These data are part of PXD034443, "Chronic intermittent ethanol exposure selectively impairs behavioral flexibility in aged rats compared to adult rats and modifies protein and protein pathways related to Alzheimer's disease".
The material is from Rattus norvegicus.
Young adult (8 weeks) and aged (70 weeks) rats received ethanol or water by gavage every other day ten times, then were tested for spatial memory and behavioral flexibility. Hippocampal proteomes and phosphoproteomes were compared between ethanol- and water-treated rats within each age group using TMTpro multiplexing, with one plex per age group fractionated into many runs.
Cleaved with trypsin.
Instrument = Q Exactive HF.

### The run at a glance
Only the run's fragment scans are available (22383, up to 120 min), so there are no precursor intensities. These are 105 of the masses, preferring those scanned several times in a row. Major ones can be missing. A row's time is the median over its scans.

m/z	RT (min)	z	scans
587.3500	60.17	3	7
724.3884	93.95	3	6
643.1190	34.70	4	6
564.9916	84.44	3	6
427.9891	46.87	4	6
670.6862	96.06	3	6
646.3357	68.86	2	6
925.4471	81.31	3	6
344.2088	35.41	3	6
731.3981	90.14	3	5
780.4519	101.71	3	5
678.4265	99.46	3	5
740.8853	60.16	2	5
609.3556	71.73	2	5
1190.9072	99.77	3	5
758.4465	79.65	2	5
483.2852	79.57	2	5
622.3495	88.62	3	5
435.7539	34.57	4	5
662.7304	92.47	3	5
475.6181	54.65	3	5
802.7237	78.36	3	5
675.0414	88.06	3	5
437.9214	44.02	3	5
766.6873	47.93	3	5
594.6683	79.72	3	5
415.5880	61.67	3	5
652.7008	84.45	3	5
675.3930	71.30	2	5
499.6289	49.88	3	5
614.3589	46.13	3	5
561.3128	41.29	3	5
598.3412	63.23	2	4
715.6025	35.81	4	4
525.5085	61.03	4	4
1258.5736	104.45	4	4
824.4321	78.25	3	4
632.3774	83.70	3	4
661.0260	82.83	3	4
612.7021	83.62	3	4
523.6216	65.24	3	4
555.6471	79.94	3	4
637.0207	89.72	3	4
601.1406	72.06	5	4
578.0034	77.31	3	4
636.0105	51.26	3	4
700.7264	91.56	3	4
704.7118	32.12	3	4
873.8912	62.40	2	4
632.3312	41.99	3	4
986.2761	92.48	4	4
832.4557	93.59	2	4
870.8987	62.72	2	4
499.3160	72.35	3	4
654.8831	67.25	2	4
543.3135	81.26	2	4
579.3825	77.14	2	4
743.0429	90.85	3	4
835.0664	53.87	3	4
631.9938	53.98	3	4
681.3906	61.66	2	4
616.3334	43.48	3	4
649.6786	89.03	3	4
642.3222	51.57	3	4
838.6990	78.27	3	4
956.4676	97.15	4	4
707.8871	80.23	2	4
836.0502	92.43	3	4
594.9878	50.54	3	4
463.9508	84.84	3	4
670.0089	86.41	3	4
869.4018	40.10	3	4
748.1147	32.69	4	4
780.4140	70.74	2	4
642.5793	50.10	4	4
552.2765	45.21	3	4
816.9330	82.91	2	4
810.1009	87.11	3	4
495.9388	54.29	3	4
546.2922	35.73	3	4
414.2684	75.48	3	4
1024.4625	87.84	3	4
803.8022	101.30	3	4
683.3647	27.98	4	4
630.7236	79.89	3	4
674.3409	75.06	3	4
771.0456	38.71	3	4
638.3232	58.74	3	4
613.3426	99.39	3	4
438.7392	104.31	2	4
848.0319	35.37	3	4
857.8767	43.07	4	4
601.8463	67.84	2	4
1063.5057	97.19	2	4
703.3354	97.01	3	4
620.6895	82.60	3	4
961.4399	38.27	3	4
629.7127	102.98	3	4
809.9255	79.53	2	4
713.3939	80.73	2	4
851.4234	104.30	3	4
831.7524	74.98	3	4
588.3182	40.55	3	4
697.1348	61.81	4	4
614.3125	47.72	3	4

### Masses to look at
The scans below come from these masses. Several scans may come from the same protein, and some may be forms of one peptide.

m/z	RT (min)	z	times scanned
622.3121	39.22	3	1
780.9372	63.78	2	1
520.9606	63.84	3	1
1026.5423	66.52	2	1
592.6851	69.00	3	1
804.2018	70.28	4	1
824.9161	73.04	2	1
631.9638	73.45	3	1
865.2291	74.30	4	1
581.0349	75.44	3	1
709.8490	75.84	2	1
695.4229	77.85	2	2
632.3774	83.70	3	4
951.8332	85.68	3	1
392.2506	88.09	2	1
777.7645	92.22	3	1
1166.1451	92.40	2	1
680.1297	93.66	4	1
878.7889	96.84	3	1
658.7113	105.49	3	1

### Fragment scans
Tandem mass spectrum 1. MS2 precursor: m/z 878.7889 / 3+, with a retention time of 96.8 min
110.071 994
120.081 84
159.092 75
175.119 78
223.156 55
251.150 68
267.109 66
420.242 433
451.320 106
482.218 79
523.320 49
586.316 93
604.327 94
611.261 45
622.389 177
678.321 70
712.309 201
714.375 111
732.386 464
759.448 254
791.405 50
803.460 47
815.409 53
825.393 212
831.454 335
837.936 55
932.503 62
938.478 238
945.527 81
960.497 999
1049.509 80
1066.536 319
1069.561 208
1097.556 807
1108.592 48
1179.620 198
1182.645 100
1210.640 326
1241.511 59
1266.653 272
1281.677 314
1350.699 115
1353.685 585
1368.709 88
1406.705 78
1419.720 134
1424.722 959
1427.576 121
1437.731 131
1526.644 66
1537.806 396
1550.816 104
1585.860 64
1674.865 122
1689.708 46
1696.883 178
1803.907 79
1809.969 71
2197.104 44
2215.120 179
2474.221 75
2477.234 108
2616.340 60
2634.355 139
Plausible peptides: {"(+304.21)-DPSQVEHLASSLQLITEC(+57.02)FR": 0.99}
Source protein: Ataxin-10 (Atxn10, Q9ER24)
Assignments: 175.12 is y1+ | 482.22 is y3+ | 611.26 is y4+ | 712.31 is y5+ | 825.39 is y6+ | 938.48 is y7+ | 1066.54 is y8+ | 1179.62 is y9+ | 1266.65 is y10+ | 1353.69 is y11+ | 1424.72 is y12+ | 1537.81 is y13+ | 1674.87 is y14+ | 837.94 is y14++ | 1803.91 is y15+ | 2215.12 is y19+ | 420.24 is b1+ | 604.33 is b3+ | 732.39 is b4+ | 831.45 is b5+ | 960.50 is b6+ | 1097.56 is b7+ | 1210.64 is b8+ | 1281.68 is b9+ | 1368.71 is b10+ | 1696.88 is b13+ | 1809.97 is b14+ | 1049.51 is y8-NH3+ | 1406.71 is y12-H2O+ | 2197.10 is y19-H2O+ | 586.32 is b3-H2O+ | 714.38 is b4-H2O+ | 1350.70 is b10-H2O+ | 1437.73 is b11-H2O+ | 1550.82 is b12-H2O+ | 803.46 is a5+ | 932.50 is a6+ | 1069.56 is a7+ | 1182.65 is a8+ | 2634.36 is precursor+ | 223.16 is int HL-CO | 251.15 is int HL | 267.11 is int EH | 678.32 is int PSQVEH | 110.07 is Imm-H | 120.08 is Imm-F

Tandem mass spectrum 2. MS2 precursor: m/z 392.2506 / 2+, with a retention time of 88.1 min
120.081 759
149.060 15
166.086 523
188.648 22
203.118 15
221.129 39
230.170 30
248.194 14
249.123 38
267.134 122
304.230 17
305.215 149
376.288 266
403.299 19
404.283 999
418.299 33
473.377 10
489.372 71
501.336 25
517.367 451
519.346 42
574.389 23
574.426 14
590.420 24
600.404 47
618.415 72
Plausible peptides: no peptide assigned

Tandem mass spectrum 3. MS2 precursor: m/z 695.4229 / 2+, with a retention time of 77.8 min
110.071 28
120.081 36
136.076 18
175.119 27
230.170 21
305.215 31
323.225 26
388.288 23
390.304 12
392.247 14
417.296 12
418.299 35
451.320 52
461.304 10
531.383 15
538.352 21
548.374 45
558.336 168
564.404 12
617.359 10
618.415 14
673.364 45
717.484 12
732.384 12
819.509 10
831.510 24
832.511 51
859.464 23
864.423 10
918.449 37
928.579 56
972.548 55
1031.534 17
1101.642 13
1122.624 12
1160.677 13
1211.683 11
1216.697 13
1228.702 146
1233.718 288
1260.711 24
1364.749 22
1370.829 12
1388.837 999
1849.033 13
Plausible peptides: {"(+304.21)-ILSVN(+0.98)GVNLR": 0.99}
Source protein: Disks large homolog 3 (Dlg3, Q62936)
Assignments: 175.12 is y1+ | 558.34 is y5+ | 673.36 is y6+ | 859.46 is y8+ | 972.55 is y9+ | 418.30 is b1+ | 531.38 is b2+ | 618.42 is b3+ | 717.48 is b4+ | 832.51 is b5+ | 390.30 is a1+ | 305.22 is tag ion

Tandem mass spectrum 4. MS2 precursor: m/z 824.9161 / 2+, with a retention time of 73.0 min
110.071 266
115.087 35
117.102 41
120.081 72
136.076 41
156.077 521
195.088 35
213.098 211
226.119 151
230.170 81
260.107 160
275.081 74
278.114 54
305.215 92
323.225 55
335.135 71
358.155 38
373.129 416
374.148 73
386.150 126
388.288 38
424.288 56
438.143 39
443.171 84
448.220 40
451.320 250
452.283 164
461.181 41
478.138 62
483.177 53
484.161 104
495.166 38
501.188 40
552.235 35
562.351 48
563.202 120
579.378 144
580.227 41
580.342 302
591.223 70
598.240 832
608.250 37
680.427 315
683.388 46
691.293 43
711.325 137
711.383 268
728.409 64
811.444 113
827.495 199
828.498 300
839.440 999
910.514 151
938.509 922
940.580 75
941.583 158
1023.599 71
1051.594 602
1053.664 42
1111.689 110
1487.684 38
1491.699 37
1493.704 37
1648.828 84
Plausible peptides: {"(+304.21)-FQMQVLPQC(+57.02)GH": 0.99}
Source protein: Protein phosphatase methylesterase 1 (Ppme1, Q4FZT2)
Assignments: 156.08 is y1+ | 213.10 is y2+ | 373.13 is y3+ | 501.19 is y4+ | 598.24 is y5+ | 711.33 is y6+ | 452.28 is b1+ | 580.34 is b2+ | 711.38 is b3+ | 839.44 is b4+ | 938.51 is b5+ | 1051.59 is b6+ | 195.09 is y2-H2O+ | 483.18 is y4-H2O+ | 484.16 is y4-NH3+ | 424.29 is a1+ | 683.39 is a3+ | 811.44 is a4+ | 910.51 is a5+ | 1023.60 is a6+ | 1648.83 is precursor+ | 226.12 is int PQ | 260.11 is int QM | 386.15 is int PQC(+57.02) | 443.17 is int PQC(+57.02)G | 110.07 is Imm-H | 120.08 is Imm-F | 305.22 is tag ion

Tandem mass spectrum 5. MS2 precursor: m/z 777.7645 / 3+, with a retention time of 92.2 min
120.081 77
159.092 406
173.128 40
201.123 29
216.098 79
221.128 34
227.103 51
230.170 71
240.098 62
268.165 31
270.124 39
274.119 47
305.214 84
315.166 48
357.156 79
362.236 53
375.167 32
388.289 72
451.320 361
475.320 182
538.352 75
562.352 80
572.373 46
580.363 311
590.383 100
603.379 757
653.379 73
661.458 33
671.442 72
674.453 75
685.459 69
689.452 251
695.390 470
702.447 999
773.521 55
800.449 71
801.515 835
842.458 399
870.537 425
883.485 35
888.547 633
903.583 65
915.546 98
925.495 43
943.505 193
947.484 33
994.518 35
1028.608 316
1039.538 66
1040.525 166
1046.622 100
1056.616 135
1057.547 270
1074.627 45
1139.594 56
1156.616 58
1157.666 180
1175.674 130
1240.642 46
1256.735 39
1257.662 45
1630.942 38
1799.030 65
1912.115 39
Plausible peptides: {"(+304.21)-GIQVVSWTVNTFDEK(+304.21)": 0.99}
Source protein: Glycerophosphodiester phosphodiesterase 1 (Gde1, Q9JL55)
Assignments: 451.32 is y1+ | 580.36 is y2+ | 695.39 is y3+ | 842.46 is y4+ | 943.51 is y5+ | 1057.55 is y6+ | 1156.62 is y7+ | 1257.66 is y8+ | 362.24 is b1+ | 475.32 is b2+ | 603.38 is b3+ | 702.45 is b4+ | 801.52 is b5+ | 888.55 is b6+ | 1074.63 is b7+ | 1175.67 is b8+ | 562.35 is y2-H2O+ | 925.50 is y5-H2O+ | 1039.54 is y6-H2O+ | 1040.53 is y6-NH3+ | 1139.59 is y7-NH3+ | 1240.64 is y8-NH3+ | 870.54 is b6-H2O+ | 1056.62 is b7-H2O+ | 1157.67 is b8-H2O+ | 1256.74 is b9-H2O+ | 674.45 is a4+ | 773.52 is a5+ | 173.13 is int TV-CO | 201.12 is int TV | 216.10 is int NT | 274.12 is int SW | 315.17 is int TVN | 357.16 is int SWT-H2O | 375.17 is int SWT | 120.08 is Imm-F | 159.09 is Imm-W | 305.21 is tag ion

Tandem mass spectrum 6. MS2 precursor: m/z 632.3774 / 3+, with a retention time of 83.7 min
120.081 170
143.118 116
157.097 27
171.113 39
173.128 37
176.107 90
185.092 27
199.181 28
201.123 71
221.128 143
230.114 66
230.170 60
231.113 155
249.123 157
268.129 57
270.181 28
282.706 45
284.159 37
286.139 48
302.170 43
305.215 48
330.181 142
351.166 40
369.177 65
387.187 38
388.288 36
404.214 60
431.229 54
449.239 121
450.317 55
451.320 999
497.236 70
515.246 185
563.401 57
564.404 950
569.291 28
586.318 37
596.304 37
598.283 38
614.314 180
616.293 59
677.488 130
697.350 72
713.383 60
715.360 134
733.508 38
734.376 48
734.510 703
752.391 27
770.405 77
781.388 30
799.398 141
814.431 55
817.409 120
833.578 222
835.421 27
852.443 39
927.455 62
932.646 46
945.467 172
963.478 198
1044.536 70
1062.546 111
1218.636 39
Plausible peptides: {"FTVTPSTTQVVGILK(+304.21)": 0.99}
Source protein: F-actin-capping protein subunit alpha-2 (Capza2, Q3T1K5)
Assignments: 451.32 is y1+ | 564.40 is y2+ | 282.71 is y2++ | 677.49 is y3+ | 734.51 is y4+ | 833.58 is y5+ | 932.65 is y6+ | 249.12 is b2+ | 449.24 is b4+ | 734.38 is b7+ | 835.42 is b8+ | 963.48 is b9+ | 1062.55 is b10+ | 1218.64 is b12+ | 231.11 is b2-H2O+ | 330.18 is b3-H2O+ | 431.23 is b4-H2O+ | 817.41 is b8-H2O+ | 945.47 is b9-H2O+ | 1044.54 is b10-H2O+ | 221.13 is a2+ | 143.12 is int GI-CO | 157.10 is int VG | 171.11 is int GI | 173.13 is int TV-CO | 185.09 is int PS | 201.12 is int TV | 230.11 is int TQ | 268.13 is int TPS-H2O | 270.18 is int VGI | 284.16 is int TVT-H2O | 286.14 is int TPS | 302.17 is int TVT | 387.19 is int TPST | 515.25 is int PSTTQ | 614.31 is int PSTTQV | 120.08 is Imm-F | 305.22 is tag ion

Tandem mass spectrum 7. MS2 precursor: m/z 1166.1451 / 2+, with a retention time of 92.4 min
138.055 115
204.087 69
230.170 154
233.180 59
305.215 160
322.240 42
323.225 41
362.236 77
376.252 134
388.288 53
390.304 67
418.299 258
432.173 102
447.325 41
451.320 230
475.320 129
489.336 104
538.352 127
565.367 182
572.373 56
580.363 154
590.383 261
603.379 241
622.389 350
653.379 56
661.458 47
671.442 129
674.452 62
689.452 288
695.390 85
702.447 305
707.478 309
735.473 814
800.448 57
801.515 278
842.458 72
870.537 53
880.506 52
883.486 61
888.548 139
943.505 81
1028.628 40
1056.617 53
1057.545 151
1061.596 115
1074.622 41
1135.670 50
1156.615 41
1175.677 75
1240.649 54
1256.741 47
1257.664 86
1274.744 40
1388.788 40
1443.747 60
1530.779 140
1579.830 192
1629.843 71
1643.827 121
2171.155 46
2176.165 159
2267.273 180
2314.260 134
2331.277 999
Same neutral mass as scan 5, at another charge and at about the same time. Recurring here: scan 5's y1+, y2+, y3+, y4+, y5+, y6+, y7+ and y8+.
Plausible peptides: {"(+304.21)-GIQVVSWTVNTFDEK(+304.21)": 0.99}
Source protein: Glycerophosphodiester phosphodiesterase 1 (Gde1, Q9JL55)
Assignments: 451.32 is y1+ | 580.36 is y2+ | 695.39 is y3+ | 842.46 is y4+ | 943.51 is y5+ | 1057.55 is y6+ | 1156.62 is y7+ | 1257.66 is y8+ | 1443.75 is y9+ | 1530.78 is y10+ | 1629.84 is y11+ | 362.24 is b1+ | 475.32 is b2+ | 603.38 is b3+ | 702.45 is b4+ | 801.52 is b5+ | 888.55 is b6+ | 1074.62 is b7+ | 1175.68 is b8+ | 1274.74 is b9+ | 1388.79 is b10+ | 1240.65 is y8-NH3+ | 870.54 is b6-H2O+ | 1056.62 is b7-H2O+ | 1256.74 is b9-H2O+ | 447.33 is a2+ | 674.45 is a4+ | 2331.28 is precursor+ | 305.22 is tag ion

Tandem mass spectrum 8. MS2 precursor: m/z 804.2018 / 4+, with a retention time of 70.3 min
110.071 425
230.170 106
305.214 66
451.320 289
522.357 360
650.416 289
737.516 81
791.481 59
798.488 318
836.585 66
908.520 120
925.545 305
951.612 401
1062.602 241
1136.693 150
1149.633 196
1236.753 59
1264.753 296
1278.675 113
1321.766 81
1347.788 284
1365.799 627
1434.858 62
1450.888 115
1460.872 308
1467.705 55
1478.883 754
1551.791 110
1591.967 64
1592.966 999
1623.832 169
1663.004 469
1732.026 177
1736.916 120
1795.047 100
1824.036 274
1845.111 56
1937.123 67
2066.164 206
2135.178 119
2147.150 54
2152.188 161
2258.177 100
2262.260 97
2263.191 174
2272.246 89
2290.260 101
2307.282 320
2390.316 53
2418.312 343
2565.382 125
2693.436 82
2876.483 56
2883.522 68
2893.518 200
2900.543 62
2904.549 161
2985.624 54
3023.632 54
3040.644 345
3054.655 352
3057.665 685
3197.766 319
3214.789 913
Plausible peptides: {"(+304.21)-K(+304.21)VDGQQTIIAC(+57.02)IESHQFQAK(+304.21)": 0.99}
Source protein: F-actin-capping protein subunit alpha-2 (Capza2, Q3T1K5)
Assignments: 451.32 is y1+ | 522.36 is y2+ | 650.42 is y3+ | 925.55 is y5+ | 1062.60 is y6+ | 1149.63 is y7+ | 1278.68 is y8+ | 1551.79 is y10+ | 2263.19 is y17+ | 737.52 is b1+ | 836.59 is b2+ | 951.61 is b3+ | 1136.69 is b5+ | 1264.75 is b6+ | 1365.80 is b7+ | 1478.88 is b8+ | 1591.97 is b9+ | 1663.00 is b10+ | 2152.19 is b14+ | 908.52 is y5-NH3+ | 1347.79 is b7-H2O+ | 1460.87 is b8-H2O+ | 2135.18 is b14-NH3+ | 1236.75 is a6+ | 1450.89 is a8+ | 110.07 is Imm-H | 305.21 is tag ion

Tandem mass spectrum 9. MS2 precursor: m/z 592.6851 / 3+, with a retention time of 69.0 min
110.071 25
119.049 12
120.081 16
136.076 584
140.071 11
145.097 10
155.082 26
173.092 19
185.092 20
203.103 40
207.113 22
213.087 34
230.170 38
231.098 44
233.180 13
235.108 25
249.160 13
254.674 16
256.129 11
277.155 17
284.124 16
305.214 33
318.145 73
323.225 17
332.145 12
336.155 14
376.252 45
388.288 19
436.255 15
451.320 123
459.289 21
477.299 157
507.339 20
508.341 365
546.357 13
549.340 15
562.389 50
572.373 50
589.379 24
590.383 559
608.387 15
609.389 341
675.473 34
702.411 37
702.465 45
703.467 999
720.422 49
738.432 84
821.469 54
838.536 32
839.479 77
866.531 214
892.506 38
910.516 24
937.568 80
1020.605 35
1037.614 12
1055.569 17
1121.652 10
Plausible peptides: {"(+304.21)-ATILYATETGK(+304.21)": 0.99}
Source protein: Nitric oxide synthase 1 (Nos1, P29476)
Assignments: 451.32 is y1+ | 508.34 is y2+ | 254.67 is y2++ | 609.39 is y3+ | 738.43 is y4+ | 839.48 is y5+ | 910.52 is y6+ | 376.25 is b1+ | 477.30 is b2+ | 590.38 is b3+ | 703.47 is b4+ | 866.53 is b5+ | 937.57 is b6+ | 720.42 is y4-H2O+ | 821.47 is y5-H2O+ | 892.51 is y6-H2O+ | 1055.57 is y7-H2O+ | 459.29 is b2-H2O+ | 572.37 is b3-H2O+ | 1020.61 is b7-H2O+ | 562.39 is a3+ | 675.47 is a4+ | 838.54 is a5+ | 145.10 is int AT-CO | 155.08 is int AT-H2O | 173.09 is int AT | 203.10 is int TE-CO | 207.11 is int YA-CO | 213.09 is int TE-H2O | 231.10 is int TE | 235.11 is int YA | 249.16 is int LY-CO | 277.16 is int LY | 318.15 is int YAT-H2O | 332.15 is int TET | 336.16 is int YAT | 136.08 is Imm-Y | 305.21 is tag ion

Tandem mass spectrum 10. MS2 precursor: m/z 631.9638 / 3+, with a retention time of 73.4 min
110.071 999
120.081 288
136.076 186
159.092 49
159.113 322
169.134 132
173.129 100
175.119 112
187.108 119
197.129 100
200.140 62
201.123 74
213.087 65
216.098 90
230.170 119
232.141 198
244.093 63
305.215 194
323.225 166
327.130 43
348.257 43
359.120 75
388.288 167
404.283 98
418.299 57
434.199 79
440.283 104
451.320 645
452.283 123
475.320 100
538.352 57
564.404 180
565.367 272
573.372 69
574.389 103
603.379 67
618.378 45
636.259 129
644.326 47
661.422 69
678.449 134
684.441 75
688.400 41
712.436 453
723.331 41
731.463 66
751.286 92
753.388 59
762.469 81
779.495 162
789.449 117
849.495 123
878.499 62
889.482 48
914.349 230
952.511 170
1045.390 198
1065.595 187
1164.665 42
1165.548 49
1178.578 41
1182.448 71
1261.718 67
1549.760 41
Plausible peptides: {"(+304.21)-FLFHMYDSDSDGR": 0.99}
Source protein: Calcineurin B homologous protein 3 (Tesc, A0ABK0LJW1)
Assignments: 175.12 is y1+ | 232.14 is y2+ | 434.20 is y4+ | 636.26 is y6+ | 751.29 is y7+ | 914.35 is y8+ | 1045.39 is y9+ | 1182.45 is y10+ | 452.28 is b1+ | 565.37 is b2+ | 712.44 is b3+ | 849.50 is b4+ | 684.44 is a3+ | 110.07 is Imm-H | 120.08 is Imm-F | 136.08 is Imm-Y | 305.22 is tag ion

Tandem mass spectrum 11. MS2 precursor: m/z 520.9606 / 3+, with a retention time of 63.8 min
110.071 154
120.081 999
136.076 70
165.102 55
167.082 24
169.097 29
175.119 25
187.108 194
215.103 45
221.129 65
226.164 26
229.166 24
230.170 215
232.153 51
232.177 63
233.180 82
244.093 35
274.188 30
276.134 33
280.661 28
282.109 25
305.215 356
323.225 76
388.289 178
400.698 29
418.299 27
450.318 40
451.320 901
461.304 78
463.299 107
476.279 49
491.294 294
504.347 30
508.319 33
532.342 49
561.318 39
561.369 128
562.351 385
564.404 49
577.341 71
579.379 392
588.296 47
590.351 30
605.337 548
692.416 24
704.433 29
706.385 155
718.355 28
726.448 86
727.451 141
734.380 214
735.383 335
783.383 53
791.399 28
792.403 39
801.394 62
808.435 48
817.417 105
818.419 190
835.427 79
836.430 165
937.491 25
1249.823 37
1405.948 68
Plausible peptides: {"(+304.21)-WNETFQK(+304.21)": 0.99}
Source protein: Short chain dehydrogenase/reductase family 39U, member 1 (Sdr39u1, A0A8I6AMY4)
Assignments: 451.32 is y1+ | 226.16 is y1++ | 579.38 is y2+ | 726.45 is y3+ | 491.29 is b1+ | 605.34 is b2+ | 734.38 is b3+ | 835.43 is b4+ | 561.37 is y2-H2O+ | 562.35 is y2-NH3+ | 817.42 is b4-H2O+ | 463.30 is a1+ | 577.34 is a2+ | 706.39 is a3+ | 244.09 is int NE | 276.13 is int FQ | 120.08 is Imm-F | 305.22 is tag ion

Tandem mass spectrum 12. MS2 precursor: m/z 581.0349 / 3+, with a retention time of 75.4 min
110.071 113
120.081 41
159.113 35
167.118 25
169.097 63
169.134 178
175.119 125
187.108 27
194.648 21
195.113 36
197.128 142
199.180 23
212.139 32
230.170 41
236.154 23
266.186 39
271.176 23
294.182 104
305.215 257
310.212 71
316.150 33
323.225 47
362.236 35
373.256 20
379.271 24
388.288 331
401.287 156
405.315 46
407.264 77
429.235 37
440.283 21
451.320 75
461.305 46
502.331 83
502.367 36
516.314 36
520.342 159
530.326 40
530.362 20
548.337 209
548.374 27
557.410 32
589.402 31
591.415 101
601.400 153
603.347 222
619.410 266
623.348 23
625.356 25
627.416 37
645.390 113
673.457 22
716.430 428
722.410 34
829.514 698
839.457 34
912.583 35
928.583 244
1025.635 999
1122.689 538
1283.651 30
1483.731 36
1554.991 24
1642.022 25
Plausible peptides: {"VSK(+304.21)PPVIISDLIR": 0.99}
Source protein: Nitric oxide synthase 1 (Nos1, P29476)
Assignments: 175.12 is y1+ | 401.29 is y3+ | 516.31 is y4+ | 603.35 is y5+ | 716.43 is y6+ | 829.51 is y7+ | 928.58 is y8+ | 1025.64 is y9+ | 1122.69 is y10+ | 1554.99 is y11+ | 1642.02 is y12+ | 187.11 is b2+ | 619.41 is b3+ | 310.21 is b3++ | 407.26 is b5++ | 912.58 is b6+ | 271.18 is y2-NH3+ | 169.10 is b2-H2O+ | 601.40 is b3-H2O+ | 159.11 is a2+ | 591.42 is a3+ | 167.12 is int PP-CO | 169.13 is int PV-CO | 195.11 is int PP | 197.13 is int PV | 294.18 is int PPV | 316.15 is int ISD | 429.24 is int IISD | 502.33 is int SK(+304.21)-H2O | 502.37 is int K(+304.21)P-CO | 520.34 is int SK(+304.21) | 530.36 is int K(+304.21)P | 625.36 is int PVIISD | 627.42 is int K(+304.21)PP | 305.22 is tag ion

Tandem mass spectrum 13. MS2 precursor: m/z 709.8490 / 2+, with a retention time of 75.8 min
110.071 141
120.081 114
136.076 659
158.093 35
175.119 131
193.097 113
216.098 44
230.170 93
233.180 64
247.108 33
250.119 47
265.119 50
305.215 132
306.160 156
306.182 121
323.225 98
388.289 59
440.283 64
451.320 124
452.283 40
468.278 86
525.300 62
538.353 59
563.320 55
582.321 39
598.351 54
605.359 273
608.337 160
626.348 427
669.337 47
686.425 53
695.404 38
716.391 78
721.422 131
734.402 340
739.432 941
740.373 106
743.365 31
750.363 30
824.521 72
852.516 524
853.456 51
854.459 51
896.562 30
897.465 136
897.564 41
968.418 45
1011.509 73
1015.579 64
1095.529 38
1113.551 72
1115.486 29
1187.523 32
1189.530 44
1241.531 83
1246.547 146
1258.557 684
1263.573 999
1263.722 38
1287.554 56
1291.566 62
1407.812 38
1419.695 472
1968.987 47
Plausible peptides: {"(+304.21)-FGC(+57.02)ALMEMR": 0.90}
Source protein: Nitric oxide synthase 1 (Nos1, P29476)
Assignments: 175.12 is y1+ | 306.16 is y2+ | 750.36 is y6+ | 452.28 is b1+ | 669.34 is b3+ | 740.37 is b4+ | 853.46 is b5+ | 1113.55 is b7+ | 158.09 is y1-NH3+ | 1095.53 is b7-H2O+ | 120.08 is Imm-F | 305.22 is tag ion | 854.46 is b5+ isotope

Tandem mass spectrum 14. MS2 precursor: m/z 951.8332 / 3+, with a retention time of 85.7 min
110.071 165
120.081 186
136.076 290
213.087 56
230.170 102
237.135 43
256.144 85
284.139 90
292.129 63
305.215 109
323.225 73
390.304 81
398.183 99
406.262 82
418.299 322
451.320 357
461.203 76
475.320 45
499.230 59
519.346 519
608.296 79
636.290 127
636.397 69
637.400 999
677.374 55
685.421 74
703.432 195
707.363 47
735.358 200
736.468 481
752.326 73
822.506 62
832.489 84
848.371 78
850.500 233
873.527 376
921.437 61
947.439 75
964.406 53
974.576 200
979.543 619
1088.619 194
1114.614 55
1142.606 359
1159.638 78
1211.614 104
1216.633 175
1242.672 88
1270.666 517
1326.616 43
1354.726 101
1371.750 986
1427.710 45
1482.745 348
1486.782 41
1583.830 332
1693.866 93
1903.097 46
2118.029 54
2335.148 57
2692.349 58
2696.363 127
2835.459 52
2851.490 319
Plausible peptides: {"(+304.21)-LTPSFEYQPDPWNTHVWK(+304.21)": 0.99}
Source protein: Nitric oxide synthase 1 (Nos1, P29476)
Assignments: 451.32 is y1+ | 637.40 is y2+ | 736.47 is y3+ | 873.53 is y4+ | 974.58 is y5+ | 1088.62 is y6+ | 1371.75 is y8+ | 1486.78 is y9+ | 1583.83 is y10+ | 2335.15 is y16+ | 418.30 is b1+ | 519.35 is b2+ | 703.43 is b4+ | 850.50 is b5+ | 979.54 is b6+ | 1142.61 is b7+ | 1270.67 is b8+ | 1482.75 is b10+ | 2118.03 is b15+ | 1354.73 is y8-NH3+ | 677.37 is y8-H2O++ | 1693.87 is y11-H2O+ | 685.42 is b4-H2O+ | 832.49 is b5-H2O+ | 390.30 is a1+ | 822.51 is a5+ | 1114.61 is a7+ | 1242.67 is a8+ | 213.09 is int PD | 237.14 is int HV | 256.14 is int PW-CO | 284.14 is int PW | 292.13 is int YQ | 398.18 is int PWN | 461.20 is int PSFE | 499.23 is int PWNT | 636.29 is int PWNTH | 735.36 is int PWNTHV | 752.33 is int PSFEYQ | 110.07 is Imm-H | 120.08 is Imm-F | 136.08 is Imm-Y | 305.22 is tag ion

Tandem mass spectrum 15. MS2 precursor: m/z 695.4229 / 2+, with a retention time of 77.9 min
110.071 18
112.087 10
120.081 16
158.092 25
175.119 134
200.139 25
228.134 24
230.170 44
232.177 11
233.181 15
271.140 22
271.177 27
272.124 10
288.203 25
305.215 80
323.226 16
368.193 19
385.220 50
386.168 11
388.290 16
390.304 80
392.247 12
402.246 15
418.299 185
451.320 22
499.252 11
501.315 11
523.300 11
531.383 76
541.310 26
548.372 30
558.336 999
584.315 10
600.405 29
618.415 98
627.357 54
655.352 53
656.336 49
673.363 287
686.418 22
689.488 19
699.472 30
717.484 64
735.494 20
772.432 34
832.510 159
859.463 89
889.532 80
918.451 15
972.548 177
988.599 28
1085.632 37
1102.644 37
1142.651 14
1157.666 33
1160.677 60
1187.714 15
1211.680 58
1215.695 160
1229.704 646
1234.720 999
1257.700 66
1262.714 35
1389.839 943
The same precursor as scan 3 and at about the same time. The peaks in common include that scan's b3+, b4+, b5+, y1+, y5+, y6+, y8+ and y9+.
Plausible peptides: {"(+304.21)-ILSVN(+0.98)GVNLR": 0.99}
Source protein: Disks large homolog 3 (Dlg3, Q62936)
Assignments: 175.12 is y1+ | 288.20 is y2+ | 402.25 is y3+ | 501.32 is y4+ | 558.34 is y5+ | 673.36 is y6+ | 772.43 is y7+ | 859.46 is y8+ | 972.55 is y9+ | 418.30 is b1+ | 531.38 is b2+ | 618.42 is b3+ | 717.48 is b4+ | 832.51 is b5+ | 889.53 is b6+ | 988.60 is b7+ | 1102.64 is b8+ | 158.09 is y1-NH3+ | 271.18 is y2-NH3+ | 385.22 is y3-NH3+ | 541.31 is y5-NH3+ | 656.34 is y6-NH3+ | 600.41 is b3-H2O+ | 699.47 is b4-H2O+ | 390.30 is a1+ | 689.49 is a4+ | 686.42 is precursor-H2O++ | 1389.84 is precursor+ | 200.14 is int NL-CO | 228.13 is int NL | 271.14 is int GVN | 272.12 is int VN(+0.98)G | 386.17 is int N(+0.98)GVN | 112.09 is Imm-R-NH3 | 305.22 is tag ion

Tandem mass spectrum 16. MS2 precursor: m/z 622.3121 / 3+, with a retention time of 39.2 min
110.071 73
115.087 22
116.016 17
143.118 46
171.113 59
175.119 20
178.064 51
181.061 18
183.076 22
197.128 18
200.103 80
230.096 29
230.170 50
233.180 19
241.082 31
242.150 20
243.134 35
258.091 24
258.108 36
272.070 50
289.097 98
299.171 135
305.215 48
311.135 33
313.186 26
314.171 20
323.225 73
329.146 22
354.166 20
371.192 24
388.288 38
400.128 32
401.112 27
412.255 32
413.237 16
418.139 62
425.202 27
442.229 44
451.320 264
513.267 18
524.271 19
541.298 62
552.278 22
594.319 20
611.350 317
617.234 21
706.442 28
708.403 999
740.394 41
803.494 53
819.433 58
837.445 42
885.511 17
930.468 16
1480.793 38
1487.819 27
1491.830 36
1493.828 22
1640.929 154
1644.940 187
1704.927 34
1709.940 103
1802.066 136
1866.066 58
Plausible peptides: {"VAQLEAQC(+57.02)QEPC(+57.02)K(+304.21)": 0.99}
Source protein: Fibrinogen gamma chain (Fgg, P02680)
Assignments: 451.32 is y1+ | 611.35 is y2+ | 708.40 is y3+ | 837.45 is y4+ | 171.11 is b2+ | 299.17 is b3+ | 412.26 is b4+ | 541.30 is b5+ | 740.39 is b7+ | 819.43 is y4-H2O+ | 524.27 is b5-NH3+ | 594.32 is b6-H2O+ | 143.12 is a2+ | 200.10 is int AQ | 230.10 is int PC(+57.02)-CO | 242.15 is int QL | 243.13 is int LE | 258.09 is int PC(+57.02) | 258.11 is int QE | 289.10 is int QC(+57.02) | 311.14 is int EAQ-H2O | 313.19 is int AQL | 314.17 is int LEA | 329.15 is int EAQ | 371.19 is int QLE | 400.13 is int C(+57.02)QE-H2O | 418.14 is int C(+57.02)QE | 442.23 is int AQLE | 305.22 is tag ion

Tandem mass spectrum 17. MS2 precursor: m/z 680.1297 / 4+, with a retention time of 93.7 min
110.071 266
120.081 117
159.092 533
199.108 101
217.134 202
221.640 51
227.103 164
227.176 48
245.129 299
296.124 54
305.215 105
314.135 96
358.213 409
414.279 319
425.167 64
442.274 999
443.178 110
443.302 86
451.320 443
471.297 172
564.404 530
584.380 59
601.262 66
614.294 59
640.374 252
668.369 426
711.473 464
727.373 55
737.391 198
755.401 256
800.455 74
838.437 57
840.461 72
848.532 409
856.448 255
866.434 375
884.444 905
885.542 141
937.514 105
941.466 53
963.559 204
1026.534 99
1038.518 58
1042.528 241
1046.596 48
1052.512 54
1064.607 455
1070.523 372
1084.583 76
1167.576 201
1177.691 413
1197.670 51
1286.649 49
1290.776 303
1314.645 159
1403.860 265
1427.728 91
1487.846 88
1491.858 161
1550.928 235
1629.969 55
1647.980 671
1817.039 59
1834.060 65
Plausible peptides: {"(+304.21)-HPESEWPFLIITDHFLK(+304.21)": 0.99}
Source protein: Ataxin-10 (Atxn10, Q9ER24)
Assignments: 451.32 is y1+ | 564.40 is y2+ | 711.47 is y3+ | 848.53 is y4+ | 963.56 is y5+ | 1064.61 is y6+ | 1177.69 is y7+ | 1290.78 is y8+ | 1403.86 is y9+ | 1550.93 is y10+ | 1647.98 is y11+ | 1834.06 is y12+ | 442.27 is b1+ | 221.64 is b1++ | 668.37 is b3+ | 755.40 is b4+ | 884.44 is b5+ | 1070.52 is b6+ | 1167.58 is b7+ | 1314.65 is b8+ | 1427.73 is b9+ | 1046.60 is y6-H2O+ | 1629.97 is y11-H2O+ | 1817.04 is y12-NH3+ | 737.39 is b4-H2O+ | 866.43 is b5-H2O+ | 1052.51 is b6-H2O+ | 414.28 is a1+ | 640.37 is a3+ | 856.45 is a5+ | 1042.53 is a6+ | 1286.65 is a8+ | 199.11 is int PE-CO | 217.13 is int PF-CO | 227.10 is int PE | 227.18 is int LI | 245.13 is int PF | 296.12 is int PES-H2O | 314.14 is int PES | 358.21 is int PFL | 443.18 is int PESE | 471.30 is int PFLI | 584.38 is int PFLII | 110.07 is Imm-H | 120.08 is Imm-F | 159.09 is Imm-W | 305.22 is tag ion

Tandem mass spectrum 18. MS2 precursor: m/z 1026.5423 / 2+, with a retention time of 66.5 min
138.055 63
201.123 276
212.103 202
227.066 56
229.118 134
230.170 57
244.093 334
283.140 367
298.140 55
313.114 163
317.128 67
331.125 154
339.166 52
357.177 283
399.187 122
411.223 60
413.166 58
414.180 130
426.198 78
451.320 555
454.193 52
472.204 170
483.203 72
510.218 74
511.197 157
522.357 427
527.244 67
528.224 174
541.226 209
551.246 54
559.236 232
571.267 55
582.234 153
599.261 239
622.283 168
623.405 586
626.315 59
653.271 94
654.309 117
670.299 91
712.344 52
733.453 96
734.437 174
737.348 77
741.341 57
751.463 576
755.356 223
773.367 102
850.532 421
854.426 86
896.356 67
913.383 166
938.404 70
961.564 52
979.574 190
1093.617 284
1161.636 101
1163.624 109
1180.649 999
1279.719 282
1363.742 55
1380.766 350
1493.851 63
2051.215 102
Plausible peptides: {"DIQDSLTVSNEVQTAK(+304.21)": 0.99}
Source protein: F-actin-capping protein subunit alpha-2 (Capza2, Q3T1K5)
Assignments: 451.32 is y1+ | 522.36 is y2+ | 623.41 is y3+ | 751.46 is y4+ | 850.53 is y5+ | 979.57 is y6+ | 1093.62 is y7+ | 1180.65 is y8+ | 1279.72 is y9+ | 1380.77 is y10+ | 1493.85 is y11+ | 229.12 is b2+ | 357.18 is b3+ | 472.20 is b4+ | 559.24 is b5+ | 773.37 is b7+ | 733.45 is y4-H2O+ | 734.44 is y4-NH3+ | 961.56 is y6-H2O+ | 1163.62 is y8-NH3+ | 1363.74 is y10-NH3+ | 339.17 is b3-H2O+ | 454.19 is b4-H2O+ | 541.23 is b5-H2O+ | 654.31 is b6-H2O+ | 755.36 is b7-H2O+ | 854.43 is b8-H2O+ | 201.12 is a2+ | 244.09 is int QD | 313.11 is int QDS-H2O | 331.13 is int QDS

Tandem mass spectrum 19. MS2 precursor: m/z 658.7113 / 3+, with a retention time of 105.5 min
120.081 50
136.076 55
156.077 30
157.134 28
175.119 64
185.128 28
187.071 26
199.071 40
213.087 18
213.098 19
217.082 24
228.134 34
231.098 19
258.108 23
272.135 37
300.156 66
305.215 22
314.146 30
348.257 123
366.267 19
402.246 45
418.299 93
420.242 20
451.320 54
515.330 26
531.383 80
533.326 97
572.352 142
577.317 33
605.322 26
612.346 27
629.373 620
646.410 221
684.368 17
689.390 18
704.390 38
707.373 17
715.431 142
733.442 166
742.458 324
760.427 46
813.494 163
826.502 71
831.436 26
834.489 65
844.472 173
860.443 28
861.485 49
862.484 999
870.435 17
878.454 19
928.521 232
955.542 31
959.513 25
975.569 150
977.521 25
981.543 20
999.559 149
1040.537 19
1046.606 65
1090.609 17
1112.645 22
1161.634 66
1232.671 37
Plausible peptides: {"(+304.21)-LLDSELADALGGLLNR": 0.99}
Source protein: Methionine--tRNA ligase, mitochondrial (Mars2, D4A9V7)
Assignments: 175.12 is y1+ | 402.25 is y3+ | 515.33 is y4+ | 572.35 is y5+ | 629.37 is y6+ | 742.46 is y7+ | 813.49 is y8+ | 928.52 is y9+ | 999.56 is y10+ | 1112.65 is y11+ | 418.30 is b1+ | 531.38 is b2+ | 646.41 is b3+ | 733.44 is b4+ | 862.48 is b5+ | 975.57 is b6+ | 1046.61 is b7+ | 1161.63 is b8+ | 1232.67 is b9+ | 272.14 is y2-NH3+ | 612.35 is y6-NH3+ | 981.54 is y10-H2O+ | 715.43 is b4-H2O+ | 844.47 is b5-H2O+ | 834.49 is a5+ | 157.13 is int LA-CO | 185.13 is int LA | 187.07 is int AD | 199.07 is int SE-H2O | 217.08 is int SE | 228.13 is int LN | 258.11 is int ADA | 300.16 is int LAD | 305.22 is tag ion

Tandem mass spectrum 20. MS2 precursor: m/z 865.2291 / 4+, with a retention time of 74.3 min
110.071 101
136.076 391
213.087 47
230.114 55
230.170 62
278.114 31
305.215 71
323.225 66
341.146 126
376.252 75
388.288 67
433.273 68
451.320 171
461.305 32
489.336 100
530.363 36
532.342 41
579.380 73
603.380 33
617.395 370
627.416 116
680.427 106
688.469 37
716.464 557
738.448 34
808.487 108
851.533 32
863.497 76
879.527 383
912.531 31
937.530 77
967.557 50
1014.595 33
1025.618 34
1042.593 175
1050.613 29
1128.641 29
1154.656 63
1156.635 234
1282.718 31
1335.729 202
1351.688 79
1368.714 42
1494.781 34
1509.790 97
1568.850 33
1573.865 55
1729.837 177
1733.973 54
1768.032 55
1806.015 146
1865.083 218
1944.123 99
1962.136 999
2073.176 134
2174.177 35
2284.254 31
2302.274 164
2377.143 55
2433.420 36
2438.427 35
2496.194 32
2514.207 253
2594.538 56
Plausible peptides: {"(+304.21)-AIQVYYNPDQPPK(+304.21)PGMIEGATQK(+304.21)": 0.99}
Source protein: Fibrinogen gamma chain (Fgg, P02680)
Assignments: 451.32 is y1+ | 579.38 is y2+ | 680.43 is y3+ | 808.49 is y5+ | 937.53 is y6+ | 1050.61 is y7+ | 1335.73 is y10+ | 1768.03 is y11+ | 1865.08 is y12+ | 1962.14 is y13+ | 2302.27 is y16+ | 376.25 is b1+ | 489.34 is b2+ | 617.40 is b3+ | 716.46 is b4+ | 879.53 is b5+ | 1042.59 is b6+ | 1156.64 is b7+ | 1368.71 is b9+ | 1944.12 is y13-H2O+ | 2073.18 is y14-NH3+ | 2284.25 is y16-H2O+ | 1351.69 is b9-NH3+ | 688.47 is a4+ | 851.53 is a5+ | 1014.60 is a6+ | 1128.64 is a7+ | 213.09 is int PD | 230.11 is int TQ | 278.11 is int YN | 341.15 is int PDQ | 530.36 is int PK(+304.21) | 627.42 is int PPK(+304.21) | 912.53 is int PPK(+304.21)PGM | 967.56 is int PDQPPK(+304.21) | 136.08 is Imm-Y | 305.22 is tag ion

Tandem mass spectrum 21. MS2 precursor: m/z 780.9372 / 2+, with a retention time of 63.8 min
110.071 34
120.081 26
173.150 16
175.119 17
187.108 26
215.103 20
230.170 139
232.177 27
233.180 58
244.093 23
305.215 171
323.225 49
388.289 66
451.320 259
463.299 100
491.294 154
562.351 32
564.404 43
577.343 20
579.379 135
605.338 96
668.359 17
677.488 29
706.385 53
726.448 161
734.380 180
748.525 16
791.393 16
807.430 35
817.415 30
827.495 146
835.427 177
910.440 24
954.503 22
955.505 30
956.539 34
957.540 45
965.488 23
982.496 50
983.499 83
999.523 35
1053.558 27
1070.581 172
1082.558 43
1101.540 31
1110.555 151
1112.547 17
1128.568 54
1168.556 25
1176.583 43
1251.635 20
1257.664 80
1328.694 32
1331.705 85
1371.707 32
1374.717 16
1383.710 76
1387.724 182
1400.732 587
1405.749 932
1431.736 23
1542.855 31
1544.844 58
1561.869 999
The same neutral mass as scan 11, at another charge and at about the same time. The peaks in common include that scan's b1+, b2+, b3+, b4+, y1+, y2+ and y3+.
Plausible peptides: {"(+304.21)-WNETFQK(+304.21)": 0.99}
Source protein: Short chain dehydrogenase/reductase family 39U, member 1 (Sdr39u1, A0A8I6AMY4)
Assignments: 451.32 is y1+ | 579.38 is y2+ | 726.45 is y3+ | 827.50 is y4+ | 956.54 is y5+ | 1070.58 is y6+ | 491.29 is b1+ | 605.34 is b2+ | 734.38 is b3+ | 835.43 is b4+ | 982.50 is b5+ | 1110.56 is b6+ | 562.35 is y2-NH3+ | 1053.56 is y6-NH3+ | 817.42 is b4-H2O+ | 463.30 is a1+ | 577.34 is a2+ | 706.39 is a3+ | 807.43 is a4+ | 954.50 is a5+ | 1082.56 is a6+ | 120.08 is Imm-F | 305.22 is tag ion

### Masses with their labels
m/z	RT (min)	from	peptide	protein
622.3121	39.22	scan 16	VAQLEAQC(+57.02)QEPC(+57.02)K(+304.21)	Fgg
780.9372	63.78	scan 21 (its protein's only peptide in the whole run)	(+304.21)-WNETFQK(+304.21)	Sdr39u1 (rests on one peptide)
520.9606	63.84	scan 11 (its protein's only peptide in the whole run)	(+304.21)-WNETFQK(+304.21)	Sdr39u1 (rests on one peptide)
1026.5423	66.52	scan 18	DIQDSLTVSNEVQTAK(+304.21)	Capza2
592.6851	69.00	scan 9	(+304.21)-ATILYATETGK(+304.21)	Nos1
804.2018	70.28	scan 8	(+304.21)-K(+304.21)VDGQQTIIAC(+57.02)IESHQFQAK(+304.21)	Capza2
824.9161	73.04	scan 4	(+304.21)-FQMQVLPQC(+57.02)GH	Ppme1
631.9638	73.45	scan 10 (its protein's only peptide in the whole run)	(+304.21)-FLFHMYDSDSDGR	Tesc (rests on one peptide)
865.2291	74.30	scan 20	(+304.21)-AIQVYYNPDQPPK(+304.21)PGMIEGATQK(+304.21)	Fgg
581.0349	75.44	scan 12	VSK(+304.21)PPVIISDLIR	Nos1
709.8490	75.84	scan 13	(+304.21)-FGC(+57.02)ALMEMR	Nos1
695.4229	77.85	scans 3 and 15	(+304.21)-ILSVN(+0.98)GVNLR	Dlg3
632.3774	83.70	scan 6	FTVTPSTTQVVGILK(+304.21)	Capza2
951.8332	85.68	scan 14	(+304.21)-LTPSFEYQPDPWNTHVWK(+304.21)	Nos1
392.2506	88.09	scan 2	no label	-
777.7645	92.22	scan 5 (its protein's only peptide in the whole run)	(+304.21)-GIQVVSWTVNTFDEK(+304.21)	Gde1 (rests on one peptide)
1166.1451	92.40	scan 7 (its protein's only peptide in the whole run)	(+304.21)-GIQVVSWTVNTFDEK(+304.21)	Gde1 (rests on one peptide)
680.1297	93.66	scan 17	(+304.21)-HPESEWPFLIITDHFLK(+304.21)	Atxn10
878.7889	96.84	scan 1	(+304.21)-DPSQVEHLASSLQLITEC(+57.02)FR	Atxn10
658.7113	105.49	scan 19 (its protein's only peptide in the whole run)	(+304.21)-LLDSELADALGGLLNR	Mars2 (rests on one peptide)

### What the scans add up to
- Scans 1 and 17: 2 peptides of Ataxin-10 (Atxn10, Q9ER24). These scans cover residues 67-86 and 210-226 of its 475 residues.
- Scans 6, 8 and 18: 3 peptides of F-actin-capping protein subunit alpha-2 (Capza2, Q3T1K5). These scans cover residues 147-166, 179-193 and 211-226 of its 286 residues.
- Scans 9, 12, 13 and 14: 4 peptides of Nitric oxide synthase 1 (Nos1, P29476). These scans cover residues 36-48, 700-717, 755-765 and 821-829 of its 1429 residues.
- Scans 16 and 20: 2 peptides of Fibrinogen gamma chain (Fgg, P02680). These scans cover residues 89-111 and 154-166 of its 445 residues.